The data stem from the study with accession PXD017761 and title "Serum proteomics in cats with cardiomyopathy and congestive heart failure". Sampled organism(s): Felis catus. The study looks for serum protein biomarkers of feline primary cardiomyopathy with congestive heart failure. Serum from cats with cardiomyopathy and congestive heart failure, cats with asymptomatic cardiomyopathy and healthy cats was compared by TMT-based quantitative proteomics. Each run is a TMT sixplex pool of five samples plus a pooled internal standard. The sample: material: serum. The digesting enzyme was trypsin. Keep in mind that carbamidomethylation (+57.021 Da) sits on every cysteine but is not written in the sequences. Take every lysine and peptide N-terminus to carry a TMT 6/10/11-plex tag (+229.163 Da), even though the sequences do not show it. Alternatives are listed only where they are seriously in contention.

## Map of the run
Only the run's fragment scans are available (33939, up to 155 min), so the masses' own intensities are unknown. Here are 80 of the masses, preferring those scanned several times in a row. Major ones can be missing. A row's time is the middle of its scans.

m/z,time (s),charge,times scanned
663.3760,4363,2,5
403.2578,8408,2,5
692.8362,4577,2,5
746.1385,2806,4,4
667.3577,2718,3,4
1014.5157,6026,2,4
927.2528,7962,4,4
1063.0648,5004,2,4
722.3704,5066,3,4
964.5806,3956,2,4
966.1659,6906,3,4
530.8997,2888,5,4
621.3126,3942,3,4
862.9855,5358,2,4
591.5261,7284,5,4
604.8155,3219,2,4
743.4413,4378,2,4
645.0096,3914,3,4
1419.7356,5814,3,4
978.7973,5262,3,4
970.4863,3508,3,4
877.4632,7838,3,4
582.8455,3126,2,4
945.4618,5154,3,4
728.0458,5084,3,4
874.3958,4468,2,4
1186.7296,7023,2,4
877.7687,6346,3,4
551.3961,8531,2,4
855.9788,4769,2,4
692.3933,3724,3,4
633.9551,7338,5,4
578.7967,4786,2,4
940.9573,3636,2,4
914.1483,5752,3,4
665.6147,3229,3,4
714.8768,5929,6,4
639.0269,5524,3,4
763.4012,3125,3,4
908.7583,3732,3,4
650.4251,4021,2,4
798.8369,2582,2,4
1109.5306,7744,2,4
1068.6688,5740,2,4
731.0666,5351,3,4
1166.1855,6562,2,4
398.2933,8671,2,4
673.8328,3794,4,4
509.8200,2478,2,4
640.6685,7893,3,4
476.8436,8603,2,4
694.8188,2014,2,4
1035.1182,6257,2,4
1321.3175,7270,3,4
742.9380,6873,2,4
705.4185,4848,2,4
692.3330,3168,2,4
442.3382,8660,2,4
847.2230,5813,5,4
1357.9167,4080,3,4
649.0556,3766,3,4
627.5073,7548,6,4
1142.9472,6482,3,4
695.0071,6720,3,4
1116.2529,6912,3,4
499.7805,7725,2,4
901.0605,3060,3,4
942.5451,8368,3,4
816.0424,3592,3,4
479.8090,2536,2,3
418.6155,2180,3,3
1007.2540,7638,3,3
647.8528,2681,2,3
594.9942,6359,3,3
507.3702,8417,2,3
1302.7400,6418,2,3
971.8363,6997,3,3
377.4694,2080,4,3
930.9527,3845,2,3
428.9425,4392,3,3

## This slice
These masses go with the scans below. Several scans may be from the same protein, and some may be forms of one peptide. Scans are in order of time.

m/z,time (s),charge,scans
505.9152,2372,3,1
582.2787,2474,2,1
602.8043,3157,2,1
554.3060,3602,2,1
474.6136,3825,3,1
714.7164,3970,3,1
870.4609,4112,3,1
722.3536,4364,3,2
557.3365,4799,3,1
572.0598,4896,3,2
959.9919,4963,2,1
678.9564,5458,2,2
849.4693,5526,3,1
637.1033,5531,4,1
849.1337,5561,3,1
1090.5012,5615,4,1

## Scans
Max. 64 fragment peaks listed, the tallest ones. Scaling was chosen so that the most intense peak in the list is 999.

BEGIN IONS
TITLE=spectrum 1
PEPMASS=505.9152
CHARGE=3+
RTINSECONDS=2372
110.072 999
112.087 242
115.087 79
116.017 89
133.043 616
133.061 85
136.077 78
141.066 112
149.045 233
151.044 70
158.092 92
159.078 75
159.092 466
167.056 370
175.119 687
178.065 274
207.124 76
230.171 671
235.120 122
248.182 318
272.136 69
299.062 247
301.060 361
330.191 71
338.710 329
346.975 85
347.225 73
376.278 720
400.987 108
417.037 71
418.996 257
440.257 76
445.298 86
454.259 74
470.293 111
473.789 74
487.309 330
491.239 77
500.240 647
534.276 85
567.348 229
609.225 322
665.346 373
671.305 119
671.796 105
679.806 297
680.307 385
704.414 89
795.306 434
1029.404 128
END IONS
Candidate sequences:
#1 TRPHWCCNR, confident
Protein: Extracellular matrix protein 1 (ECM1, A0ABI7ZTE5)
Fragment annotation: 175.12 -> y1, 609.23 -> y4, 795.31 -> y5, 1029.40 -> y7, 454.26 -> b5^2, 534.28 -> b6^2, 671.31 -> b8^2, 158.09 -> y1-17, 272.14 -> y2-17, 470.29 -> b2-17, 567.35 -> b3-17, 704.41 -> b4-17, 500.24 -> parent-17^3, 207.12 -> internal PH-28, 235.12 -> internal PH, 110.07 -> immonium H, 112.09 -> immonium R-17, 133.04 -> immonium C(cam), 159.09 -> immonium W, 230.17 -> tag ion

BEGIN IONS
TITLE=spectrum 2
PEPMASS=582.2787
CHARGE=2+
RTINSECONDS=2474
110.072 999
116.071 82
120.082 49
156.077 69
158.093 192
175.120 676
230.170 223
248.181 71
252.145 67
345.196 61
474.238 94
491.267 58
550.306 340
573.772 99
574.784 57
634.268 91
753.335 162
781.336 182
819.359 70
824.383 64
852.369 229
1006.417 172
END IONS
Candidate sequences:
#1 DECFAHR, confident
Protein: Extracellular matrix protein 1 (ECM1, A0ABI7ZTE5)
Fragment annotation: 175.12 -> y1, 819.36 -> y6, 345.20 -> b1, 474.24 -> b2, 634.27 -> b3, 781.34 -> b4, 852.37 -> b5, 158.09 -> y1-17, 824.38 -> a5, 110.07 -> immonium H, 120.08 -> immonium F, 230.17 -> tag ion

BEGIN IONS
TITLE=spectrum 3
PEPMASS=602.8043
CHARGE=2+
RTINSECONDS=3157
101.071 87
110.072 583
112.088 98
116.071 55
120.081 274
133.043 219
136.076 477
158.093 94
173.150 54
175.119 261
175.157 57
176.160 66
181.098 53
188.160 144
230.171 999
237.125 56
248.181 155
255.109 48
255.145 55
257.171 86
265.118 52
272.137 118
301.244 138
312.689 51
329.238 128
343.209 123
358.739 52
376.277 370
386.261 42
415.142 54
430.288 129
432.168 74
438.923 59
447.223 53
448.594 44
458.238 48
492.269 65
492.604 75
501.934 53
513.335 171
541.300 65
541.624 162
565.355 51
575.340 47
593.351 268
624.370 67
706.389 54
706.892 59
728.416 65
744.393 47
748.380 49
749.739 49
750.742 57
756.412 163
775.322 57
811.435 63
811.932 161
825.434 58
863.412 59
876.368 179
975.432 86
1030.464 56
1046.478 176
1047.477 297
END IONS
Candidate sequences:
#1 VTYYCNR, confident
Protein: Complement factor B (CFB, A0ABI7YSR0)
Fragment annotation: 175.12 -> y1, 775.32 -> y5, 876.37 -> y6, 329.24 -> b1, 430.29 -> b2, 593.35 -> b3, 756.41 -> b4, 158.09 -> y1-17, 272.14 -> y2-17, 432.17 -> y3-17, 575.34 -> b3-18, 301.24 -> a1, 565.36 -> a3, 728.42 -> a4, 112.09 -> immonium R-17, 133.04 -> immonium C(cam), 136.08 -> immonium Y, 230.17 -> tag ion

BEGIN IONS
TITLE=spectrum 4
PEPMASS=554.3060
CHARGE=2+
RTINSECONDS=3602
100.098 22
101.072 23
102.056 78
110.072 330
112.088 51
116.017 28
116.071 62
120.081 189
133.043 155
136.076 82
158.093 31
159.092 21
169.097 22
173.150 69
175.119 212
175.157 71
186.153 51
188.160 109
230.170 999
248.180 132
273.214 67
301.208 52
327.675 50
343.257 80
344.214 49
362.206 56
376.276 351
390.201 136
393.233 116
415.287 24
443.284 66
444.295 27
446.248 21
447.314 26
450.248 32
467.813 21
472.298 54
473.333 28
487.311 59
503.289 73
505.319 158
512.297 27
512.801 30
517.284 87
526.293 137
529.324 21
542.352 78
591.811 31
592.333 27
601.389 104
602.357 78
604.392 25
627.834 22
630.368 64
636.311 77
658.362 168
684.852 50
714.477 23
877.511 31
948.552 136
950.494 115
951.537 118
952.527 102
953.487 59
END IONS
Candidate sequences:
#1 LEGEFQR, fairly confident
Protein: Extracellular matrix protein 1 (ECM1, A0ABI7ZTE5)
Fragment annotation: 175.12 -> y1, 450.25 -> y3, 636.31 -> y5, 343.26 -> b1, 472.30 -> b2, 529.32 -> b3, 658.36 -> b4, 158.09 -> y1-17, 630.37 -> a4, 101.07 -> immonium Q, 102.06 -> immonium E, 112.09 -> immonium R-17, 120.08 -> immonium F, 230.17 -> tag ion

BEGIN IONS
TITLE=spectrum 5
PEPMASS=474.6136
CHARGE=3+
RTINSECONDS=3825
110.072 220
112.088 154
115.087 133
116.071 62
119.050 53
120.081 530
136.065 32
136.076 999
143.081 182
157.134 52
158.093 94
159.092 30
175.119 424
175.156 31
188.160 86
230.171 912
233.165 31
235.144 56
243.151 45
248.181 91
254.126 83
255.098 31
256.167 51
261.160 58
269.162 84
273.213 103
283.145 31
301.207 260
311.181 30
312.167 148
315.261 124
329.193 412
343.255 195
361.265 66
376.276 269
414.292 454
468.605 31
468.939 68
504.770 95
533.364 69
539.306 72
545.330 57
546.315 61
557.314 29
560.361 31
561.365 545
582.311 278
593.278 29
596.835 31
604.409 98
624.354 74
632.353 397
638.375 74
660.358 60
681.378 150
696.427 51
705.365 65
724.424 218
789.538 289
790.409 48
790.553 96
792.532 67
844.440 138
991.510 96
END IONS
Candidate sequences:
#1 ALFYVNRPGR, confident
Protein: Cystatin fetuin-B-type domain-containing protein (FETUB, A0ABI7ZI23)
Fragment annotation: 175.12 -> y1, 329.19 -> y3, 243.15 -> y4^2, 504.77 -> y8^2, 301.21 -> b1, 414.29 -> b2, 561.37 -> b3, 724.42 -> b4, 624.35 -> b9^2, 158.09 -> y1-17, 311.18 -> y3-18, 312.17 -> y3-17, 582.31 -> y5-17, 681.38 -> y6-17, 844.44 -> y7-17, 991.51 -> y8-17, 273.21 -> a1, 533.36 -> a3, 696.43 -> a4, 468.61 -> parent-18^3, 468.94 -> parent-17^3, 233.17 -> internal LF-28, 261.16 -> internal LF, 112.09 -> immonium R-17, 120.08 -> immonium F, 136.08 -> immonium Y, 230.17 -> tag ion

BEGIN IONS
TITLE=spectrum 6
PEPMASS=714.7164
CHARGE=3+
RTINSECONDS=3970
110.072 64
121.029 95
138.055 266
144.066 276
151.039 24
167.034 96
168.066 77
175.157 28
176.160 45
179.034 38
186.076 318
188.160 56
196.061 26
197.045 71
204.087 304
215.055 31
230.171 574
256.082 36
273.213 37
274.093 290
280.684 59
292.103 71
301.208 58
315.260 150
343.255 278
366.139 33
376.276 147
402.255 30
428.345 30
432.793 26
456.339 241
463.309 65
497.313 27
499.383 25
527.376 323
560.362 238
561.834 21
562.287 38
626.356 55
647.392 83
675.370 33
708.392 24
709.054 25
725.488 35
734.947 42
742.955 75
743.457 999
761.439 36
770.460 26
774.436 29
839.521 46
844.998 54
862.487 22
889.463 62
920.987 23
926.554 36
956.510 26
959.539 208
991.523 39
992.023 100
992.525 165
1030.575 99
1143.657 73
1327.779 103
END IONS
Candidate sequences:
#1 IIAPTNSPSK and O-linked sugar of composition HexNAc1Hex1NeuAc1 (+656.228 Da), position not fixed by the fragments, fairly confident
Protein: Cystatin fetuin-B-type domain-containing protein (FETUB, A0ABI7ZI23)
Fragment annotation: 376.28 -> y1, 463.31 -> y2, 560.36 -> y3, 280.68 -> y3^2, 647.39 -> y4, 761.44 -> y5, 862.49 -> y6, 959.54 -> y7, 1030.58 -> y8, 1143.66 -> y9, 343.26 -> b1, 456.34 -> b2, 527.38 -> b3, 839.52 -> b6, 926.55 -> b7, 315.26 -> a1, 428.35 -> a2, 499.38 -> a3, 138.06 -> HexNAc fragment oxonium, 144.07 -> HexNAc fragment oxonium, 168.07 -> HexNAc-2H2O oxonium, 186.08 -> HexNAc-H2O oxonium, 204.09 -> HexNAc oxonium, 274.09 -> NeuAc-H2O oxonium, 292.10 -> NeuAc oxonium, 366.14 -> HexHexNAc oxonium, 743.46 -> Y0^2, 845.00 -> Y1^2, 230.17 -> tag ion

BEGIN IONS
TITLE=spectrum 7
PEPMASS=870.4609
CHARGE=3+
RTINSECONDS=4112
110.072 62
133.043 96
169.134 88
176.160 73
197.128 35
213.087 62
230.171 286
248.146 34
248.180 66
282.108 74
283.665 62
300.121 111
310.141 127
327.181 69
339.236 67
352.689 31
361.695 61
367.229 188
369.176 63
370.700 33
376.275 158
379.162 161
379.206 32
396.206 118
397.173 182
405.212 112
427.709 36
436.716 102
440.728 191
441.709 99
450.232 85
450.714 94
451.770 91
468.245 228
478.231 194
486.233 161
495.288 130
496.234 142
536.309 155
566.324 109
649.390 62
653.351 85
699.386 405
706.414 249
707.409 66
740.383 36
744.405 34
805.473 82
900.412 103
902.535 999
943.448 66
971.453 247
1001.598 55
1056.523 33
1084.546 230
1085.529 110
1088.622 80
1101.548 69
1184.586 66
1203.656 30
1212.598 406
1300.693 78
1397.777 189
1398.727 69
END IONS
Candidate sequences:
#1 HQASSCALQPPDSVPVGLCK, confident
Protein: Cystatin fetuin-B-type domain-containing protein (FETUB, A0ABI7ZI23)
Fragment annotation: 376.28 -> y1, 536.31 -> y2, 649.39 -> y3, 706.41 -> y4, 805.47 -> y5, 902.54 -> y6, 451.77 -> y6^2, 1001.60 -> y7, 1088.62 -> y8, 1203.66 -> y9, 1300.69 -> y10, 1397.78 -> y11, 699.39 -> y11^2, 367.23 -> b1, 495.29 -> b2, 248.15 -> b2^2, 566.32 -> b3, 283.67 -> b3^2, 653.35 -> b4, 327.18 -> b4^2, 740.38 -> b5, 370.70 -> b5^2, 900.41 -> b6, 450.71 -> b6^2, 971.45 -> b7, 486.23 -> b7^2, 1084.55 -> b8, 1212.60 -> b9, 361.70 -> b5-18^2, 441.71 -> b6-18^2, 339.24 -> a1, 169.13 -> internal VP-28, 197.13 -> internal VP, 213.09 -> internal PD, 282.11 -> internal PDS-18, 300.12 -> internal PDS, 310.14 -> internal PPD, 397.17 -> internal PPDS, 110.07 -> immonium H, 133.04 -> immonium C(cam), 230.17 -> tag ion

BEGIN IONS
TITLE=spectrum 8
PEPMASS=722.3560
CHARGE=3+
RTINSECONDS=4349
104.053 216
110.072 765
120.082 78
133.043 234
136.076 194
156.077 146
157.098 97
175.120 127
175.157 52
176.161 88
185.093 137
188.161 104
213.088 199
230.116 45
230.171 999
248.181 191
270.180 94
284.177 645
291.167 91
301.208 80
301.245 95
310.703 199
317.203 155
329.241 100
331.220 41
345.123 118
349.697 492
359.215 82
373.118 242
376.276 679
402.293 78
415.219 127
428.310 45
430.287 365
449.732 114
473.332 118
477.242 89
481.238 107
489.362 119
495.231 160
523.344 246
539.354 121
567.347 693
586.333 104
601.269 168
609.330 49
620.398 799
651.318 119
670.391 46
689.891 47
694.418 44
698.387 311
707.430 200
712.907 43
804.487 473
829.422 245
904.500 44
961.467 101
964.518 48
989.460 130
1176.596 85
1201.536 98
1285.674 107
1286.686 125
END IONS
Candidate sequences:
#1 SIHMMCPDCPSPFK, confident
Protein: Cystatin fetuin-B-type domain-containing protein (FETUB, A0ABI7ZI23)
Fragment annotation: 376.28 -> y1, 523.34 -> y2, 620.40 -> y3, 310.70 -> y3^2, 707.43 -> y4, 804.49 -> y5, 964.52 -> y6, 1176.60 -> y8, 317.20 -> b1, 430.29 -> b2, 567.35 -> b3, 284.18 -> b3^2, 698.39 -> b4, 349.70 -> b4^2, 829.42 -> b5, 415.22 -> b5^2, 989.46 -> b6, 495.23 -> b6^2, 1201.54 -> b8, 601.27 -> b8^2, 402.29 -> a2, 539.35 -> a3, 670.39 -> a4, 961.47 -> a6, 157.10 -> internal PS-28, 185.09 -> internal PS, 213.09 -> internal PD, 345.12 -> internal CPS, 373.12 -> internal CPD, 104.05 -> immonium M, 110.07 -> immonium H, 120.08 -> immonium F, 133.04 -> immonium C(cam), 230.17 -> tag ion

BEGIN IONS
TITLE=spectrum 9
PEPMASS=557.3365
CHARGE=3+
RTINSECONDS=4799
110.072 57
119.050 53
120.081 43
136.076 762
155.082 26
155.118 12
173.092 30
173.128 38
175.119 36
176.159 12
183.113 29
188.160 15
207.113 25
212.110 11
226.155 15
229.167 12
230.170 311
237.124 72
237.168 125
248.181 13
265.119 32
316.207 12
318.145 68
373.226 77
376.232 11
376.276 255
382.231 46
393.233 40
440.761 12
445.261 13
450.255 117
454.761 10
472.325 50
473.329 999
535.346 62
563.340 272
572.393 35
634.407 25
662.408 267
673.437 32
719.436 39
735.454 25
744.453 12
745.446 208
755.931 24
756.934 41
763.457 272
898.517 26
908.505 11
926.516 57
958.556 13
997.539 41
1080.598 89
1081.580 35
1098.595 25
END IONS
Candidate sequences:
#1 YGLVTYATVPK, confident
Protein: Complement factor B (CFB, A0ABI7YSR0)
Fragment annotation: 376.28 -> y1, 473.33 -> y2, 237.17 -> y2^2, 572.39 -> y3, 673.44 -> y4, 393.23 -> b1, 450.26 -> b2, 563.34 -> b3, 662.41 -> b4, 763.46 -> b5, 926.52 -> b6, 997.54 -> b7, 1098.60 -> b8, 745.45 -> b5-18, 908.51 -> b6-18, 1080.60 -> b8-18, 535.35 -> a3, 634.41 -> a4, 898.52 -> a6, 155.08 -> internal AT-18, 173.09 -> internal AT, 237.12 -> internal TY-28, 265.12 -> internal TY, 136.08 -> immonium Y, 230.17 -> tag ion

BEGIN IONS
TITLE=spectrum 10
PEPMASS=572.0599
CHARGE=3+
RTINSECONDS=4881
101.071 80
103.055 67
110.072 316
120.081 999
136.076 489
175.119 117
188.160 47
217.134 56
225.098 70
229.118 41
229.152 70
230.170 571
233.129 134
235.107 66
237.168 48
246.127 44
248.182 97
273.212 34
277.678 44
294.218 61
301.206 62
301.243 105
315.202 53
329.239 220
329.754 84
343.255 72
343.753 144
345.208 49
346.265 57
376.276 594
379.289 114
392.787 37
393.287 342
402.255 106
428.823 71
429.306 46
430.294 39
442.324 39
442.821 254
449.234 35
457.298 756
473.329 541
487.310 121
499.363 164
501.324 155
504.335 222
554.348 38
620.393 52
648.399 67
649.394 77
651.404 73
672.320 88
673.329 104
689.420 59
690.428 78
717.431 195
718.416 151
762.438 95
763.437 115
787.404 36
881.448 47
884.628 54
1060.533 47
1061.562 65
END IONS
Candidate sequences:
#1 KVVVLPFPK, confident
Protein: Cystatin fetuin-B-type domain-containing protein (FETUB, A0ABI7ZI23)
Fragment annotation: 376.28 -> y1, 473.33 -> y2, 237.17 -> y2^2, 620.39 -> y3, 294.22 -> b1^2, 343.75 -> b2^2, 393.29 -> b3^2, 884.63 -> b4, 442.82 -> b4^2, 499.36 -> b5^2, 120.08 -> immonium F, 230.17 -> tag ion

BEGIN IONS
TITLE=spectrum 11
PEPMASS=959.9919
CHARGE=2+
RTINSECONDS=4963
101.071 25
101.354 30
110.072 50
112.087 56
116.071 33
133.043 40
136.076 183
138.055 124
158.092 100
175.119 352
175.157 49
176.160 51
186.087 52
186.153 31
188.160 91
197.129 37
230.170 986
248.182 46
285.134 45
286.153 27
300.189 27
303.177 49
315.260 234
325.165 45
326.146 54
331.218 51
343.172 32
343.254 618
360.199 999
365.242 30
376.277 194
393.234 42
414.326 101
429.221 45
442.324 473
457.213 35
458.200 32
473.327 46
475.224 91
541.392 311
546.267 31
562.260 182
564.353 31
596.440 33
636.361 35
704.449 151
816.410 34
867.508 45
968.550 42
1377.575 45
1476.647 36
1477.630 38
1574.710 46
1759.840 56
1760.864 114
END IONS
Candidate sequences: no confident match

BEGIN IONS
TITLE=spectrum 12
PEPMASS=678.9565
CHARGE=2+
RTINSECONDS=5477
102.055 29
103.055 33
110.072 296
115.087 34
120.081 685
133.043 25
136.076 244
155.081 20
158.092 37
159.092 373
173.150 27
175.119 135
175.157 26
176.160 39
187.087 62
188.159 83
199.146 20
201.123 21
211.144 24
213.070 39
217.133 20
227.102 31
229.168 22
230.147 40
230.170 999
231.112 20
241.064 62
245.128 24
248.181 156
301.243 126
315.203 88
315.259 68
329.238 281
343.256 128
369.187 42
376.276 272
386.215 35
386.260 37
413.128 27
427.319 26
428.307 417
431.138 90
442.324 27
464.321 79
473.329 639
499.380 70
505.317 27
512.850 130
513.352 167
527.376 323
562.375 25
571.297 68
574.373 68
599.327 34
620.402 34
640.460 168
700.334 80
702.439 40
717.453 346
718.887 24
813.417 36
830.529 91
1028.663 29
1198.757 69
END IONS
Against scan 10, the neutral mass is about 357.26 Da lighter. The peaks in common include that scan's y1, y2 and y3. Shifted by that mass: scan 10's b4 to 527.38 (b3 here).
Candidate sequences:
#1 VVVLPFPK, confident
Protein: Cystatin fetuin-B-type domain-containing protein (FETUB, A0ABI7ZI23)
Fragment annotation: 376.28 -> y1, 473.33 -> y2, 620.40 -> y3, 717.45 -> y4, 830.53 -> y5, 1028.66 -> y7, 329.24 -> b1, 428.31 -> b2, 527.38 -> b3, 640.46 -> b4, 301.24 -> a1, 499.38 -> a3, 199.15 -> internal VV, 211.14 -> internal LP, 217.13 -> internal PF-28, 245.13 -> internal PF, 120.08 -> immonium F, 230.17 -> tag ion

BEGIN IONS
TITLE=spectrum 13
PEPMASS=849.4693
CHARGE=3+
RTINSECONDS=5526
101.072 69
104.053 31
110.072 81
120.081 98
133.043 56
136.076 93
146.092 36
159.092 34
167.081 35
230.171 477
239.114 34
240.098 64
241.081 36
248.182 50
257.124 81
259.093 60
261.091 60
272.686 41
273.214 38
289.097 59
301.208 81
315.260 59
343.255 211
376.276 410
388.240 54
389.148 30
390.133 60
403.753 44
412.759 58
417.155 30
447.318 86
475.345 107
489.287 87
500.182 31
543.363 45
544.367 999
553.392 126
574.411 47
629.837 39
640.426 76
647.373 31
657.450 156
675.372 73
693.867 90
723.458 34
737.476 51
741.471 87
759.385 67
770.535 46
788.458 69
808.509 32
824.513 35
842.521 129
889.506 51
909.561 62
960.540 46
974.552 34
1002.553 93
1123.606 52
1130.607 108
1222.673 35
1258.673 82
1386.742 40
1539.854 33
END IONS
Candidate sequences:
#1 LPLSTTCQQQMEELLPAK selected as M+1, confident
Protein: Complement factor B (CFB, A0ABI7YSR0)
Fragment annotation: 376.28 -> y1, 447.32 -> y2, 544.37 -> y3, 272.69 -> y3^2, 657.45 -> y4, 770.54 -> y5, 343.26 -> b1, 553.39 -> b3, 640.43 -> b4, 741.47 -> b5, 842.52 -> b6, 1002.55 -> b7, 1130.61 -> b8, 1258.67 -> b9, 723.46 -> b5-18, 824.51 -> b6-18, 315.26 -> a1, 974.55 -> a7, 241.08 -> internal EE-18, 257.12 -> internal QQ, 259.09 -> internal EE, 261.09 -> internal ME, 289.10 -> internal CQ, 389.15 -> internal QME, 390.13 -> internal MEE, 417.16 -> internal CQQ, 101.07 -> immonium Q, 104.05 -> immonium M, 133.04 -> immonium C(cam), 230.17 -> tag ion

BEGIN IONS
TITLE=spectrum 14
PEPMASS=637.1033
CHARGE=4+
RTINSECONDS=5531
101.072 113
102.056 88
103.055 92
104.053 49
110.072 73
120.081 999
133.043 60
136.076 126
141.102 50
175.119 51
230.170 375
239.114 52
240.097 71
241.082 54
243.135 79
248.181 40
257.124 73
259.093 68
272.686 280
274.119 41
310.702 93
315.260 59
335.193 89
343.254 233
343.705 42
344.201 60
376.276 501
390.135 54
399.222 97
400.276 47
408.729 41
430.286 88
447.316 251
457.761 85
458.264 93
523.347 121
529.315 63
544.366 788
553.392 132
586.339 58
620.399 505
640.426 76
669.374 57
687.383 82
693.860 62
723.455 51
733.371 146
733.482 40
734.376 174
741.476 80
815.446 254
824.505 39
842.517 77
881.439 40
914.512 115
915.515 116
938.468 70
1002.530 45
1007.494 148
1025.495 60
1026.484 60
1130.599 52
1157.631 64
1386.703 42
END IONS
Candidate sequences:
#1 LPLSTTCQQQMEELLPAK, confident
Protein: Complement factor B (CFB, A0ABI7YSR0)
Fragment annotation: 376.28 -> y1, 447.32 -> y2, 544.37 -> y3, 272.69 -> y3^2, 343.25 -> b1, 553.39 -> b3, 640.43 -> b4, 741.48 -> b5, 842.52 -> b6, 1002.53 -> b7, 1130.60 -> b8, 1386.70 -> b10, 430.29 -> y2-17, 723.46 -> b5-18, 824.51 -> b6-18, 315.26 -> a1, 390.14 -> internal MEE, 399.22 -> internal PLST, 101.07 -> immonium Q, 102.06 -> immonium E, 104.05 -> immonium M, 133.04 -> immonium C(cam), 230.17 -> tag ion

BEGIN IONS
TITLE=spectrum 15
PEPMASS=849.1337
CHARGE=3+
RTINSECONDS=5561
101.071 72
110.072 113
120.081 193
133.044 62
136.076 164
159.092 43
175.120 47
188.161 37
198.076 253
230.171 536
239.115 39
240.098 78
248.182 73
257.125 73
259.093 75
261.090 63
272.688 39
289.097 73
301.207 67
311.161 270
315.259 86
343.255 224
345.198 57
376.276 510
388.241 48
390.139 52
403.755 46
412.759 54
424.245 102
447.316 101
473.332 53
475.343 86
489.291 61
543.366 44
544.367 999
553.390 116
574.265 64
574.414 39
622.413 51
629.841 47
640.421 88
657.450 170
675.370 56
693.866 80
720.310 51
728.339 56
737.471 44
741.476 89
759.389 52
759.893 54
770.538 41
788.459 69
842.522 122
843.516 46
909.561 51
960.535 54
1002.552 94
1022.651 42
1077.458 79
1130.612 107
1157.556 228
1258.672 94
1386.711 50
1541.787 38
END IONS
Same neutral mass as scan 14, at another charge. Shared peaks include that scan's b6, b7, b8, b10, y1, y2, y3 and y3^2.
Candidate sequences:
#1 LPLSTTCQQQMEELLPAK, confident
Protein: Complement factor B (CFB, A0ABI7YSR0)
Fragment annotation: 376.28 -> y1, 447.32 -> y2, 544.37 -> y3, 272.69 -> y3^2, 657.45 -> y4, 770.54 -> y5, 343.26 -> b1, 553.39 -> b3, 640.42 -> b4, 741.48 -> b5, 842.52 -> b6, 1002.55 -> b7, 1130.61 -> b8, 1258.67 -> b9, 1386.71 -> b10, 622.41 -> b4-18, 315.26 -> a1, 257.13 -> internal QQ, 259.09 -> internal EE, 261.09 -> internal ME, 289.10 -> internal CQ, 101.07 -> immonium Q, 133.04 -> immonium C(cam), 230.17 -> tag ion

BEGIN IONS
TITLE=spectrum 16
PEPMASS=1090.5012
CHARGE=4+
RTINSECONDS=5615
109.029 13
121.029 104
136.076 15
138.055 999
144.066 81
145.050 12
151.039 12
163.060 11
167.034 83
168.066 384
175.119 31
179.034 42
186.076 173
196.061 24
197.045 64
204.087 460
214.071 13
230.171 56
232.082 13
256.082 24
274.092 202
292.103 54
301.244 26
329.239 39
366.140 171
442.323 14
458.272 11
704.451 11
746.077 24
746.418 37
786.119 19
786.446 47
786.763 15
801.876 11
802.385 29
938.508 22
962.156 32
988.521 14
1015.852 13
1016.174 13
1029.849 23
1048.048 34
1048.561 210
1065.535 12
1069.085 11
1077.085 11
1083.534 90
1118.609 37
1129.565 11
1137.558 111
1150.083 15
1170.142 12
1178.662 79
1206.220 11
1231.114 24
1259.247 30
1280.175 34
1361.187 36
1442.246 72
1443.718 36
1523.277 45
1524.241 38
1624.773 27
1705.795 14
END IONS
Candidate sequences:
#1 VLYVLAYN[Glycan:HexNAc4Hex5NeuAc2]CTLRPVSR selected as M+1, fairly confident
Protein: Cystatin fetuin-B-type domain-containing protein (FETUB, A0ABI7ZI23)
Fragment annotation: 175.12 -> y1, 458.27 -> y4, 329.24 -> b1, 442.32 -> b2, 704.45 -> b4, 301.24 -> a1, 138.06 -> HexNAc fragment oxonium, 144.07 -> HexNAc fragment oxonium, 168.07 -> HexNAc-2H2O oxonium, 186.08 -> HexNAc-H2O oxonium, 204.09 -> HexNAc oxonium, 274.09 -> NeuAc-H2O oxonium, 292.10 -> NeuAc oxonium, 366.14 -> HexHexNAc oxonium, 1015.85 -> Y5^3, 1442.25 -> Y4^2, 1523.28 -> Y5^2, 136.08 -> immonium Y, 230.17 -> tag ion

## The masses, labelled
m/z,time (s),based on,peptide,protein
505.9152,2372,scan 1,TRPHWCCNR,ECM1
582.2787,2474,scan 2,DECFAHR,ECM1
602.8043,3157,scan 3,VTYYCNR,CFB
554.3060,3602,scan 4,LEGEFQR,ECM1
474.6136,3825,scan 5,ALFYVNRPGR,FETUB
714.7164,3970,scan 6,IIAPTNSPSK with O-linked sugar of composition HexNAc1Hex1NeuAc1 (+656.228 Da); the site is not settled,FETUB
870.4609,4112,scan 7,HQASSCALQPPDSVPVGLCK,FETUB
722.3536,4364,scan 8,SIHMMCPDCPSPFK,FETUB
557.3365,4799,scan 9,YGLVTYATVPK,CFB
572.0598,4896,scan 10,KVVVLPFPK,FETUB
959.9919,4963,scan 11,unlabelled,-
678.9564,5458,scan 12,VVVLPFPK,FETUB
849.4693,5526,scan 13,LPLSTTCQQQMEELLPAK selected as M+1,CFB
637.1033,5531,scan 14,LPLSTTCQQQMEELLPAK,CFB
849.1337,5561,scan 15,LPLSTTCQQQMEELLPAK,CFB
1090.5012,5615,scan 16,VLYVLAYN[Glycan:HexNAc4Hex5NeuAc2]CTLRPVSR selected as M+1,FETUB

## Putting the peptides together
- Scans 1, 2 and 4: 3 peptides of Extracellular matrix protein 1 (ECM1, A0ABI7ZTE5). These scans cover residues 241-249, 329-335 and 381-387 of its 528 residues.
- Scans 3, 9, 13, 14 and 15: 3 peptides of Complement factor B (CFB, A0ABI7YSR0). These scans cover residues 187-193, 309-319 and 609-626 of its 767 residues.
- Scans 5, 6, 7, 8, 10, 12 and 16: 7 peptides of Cystatin fetuin-B-type domain-containing protein (FETUB, A0ABI7ZI23). These scans cover residues 159-184, 186-199, 257-276, 326-335 and 393-401 of its 423 residues.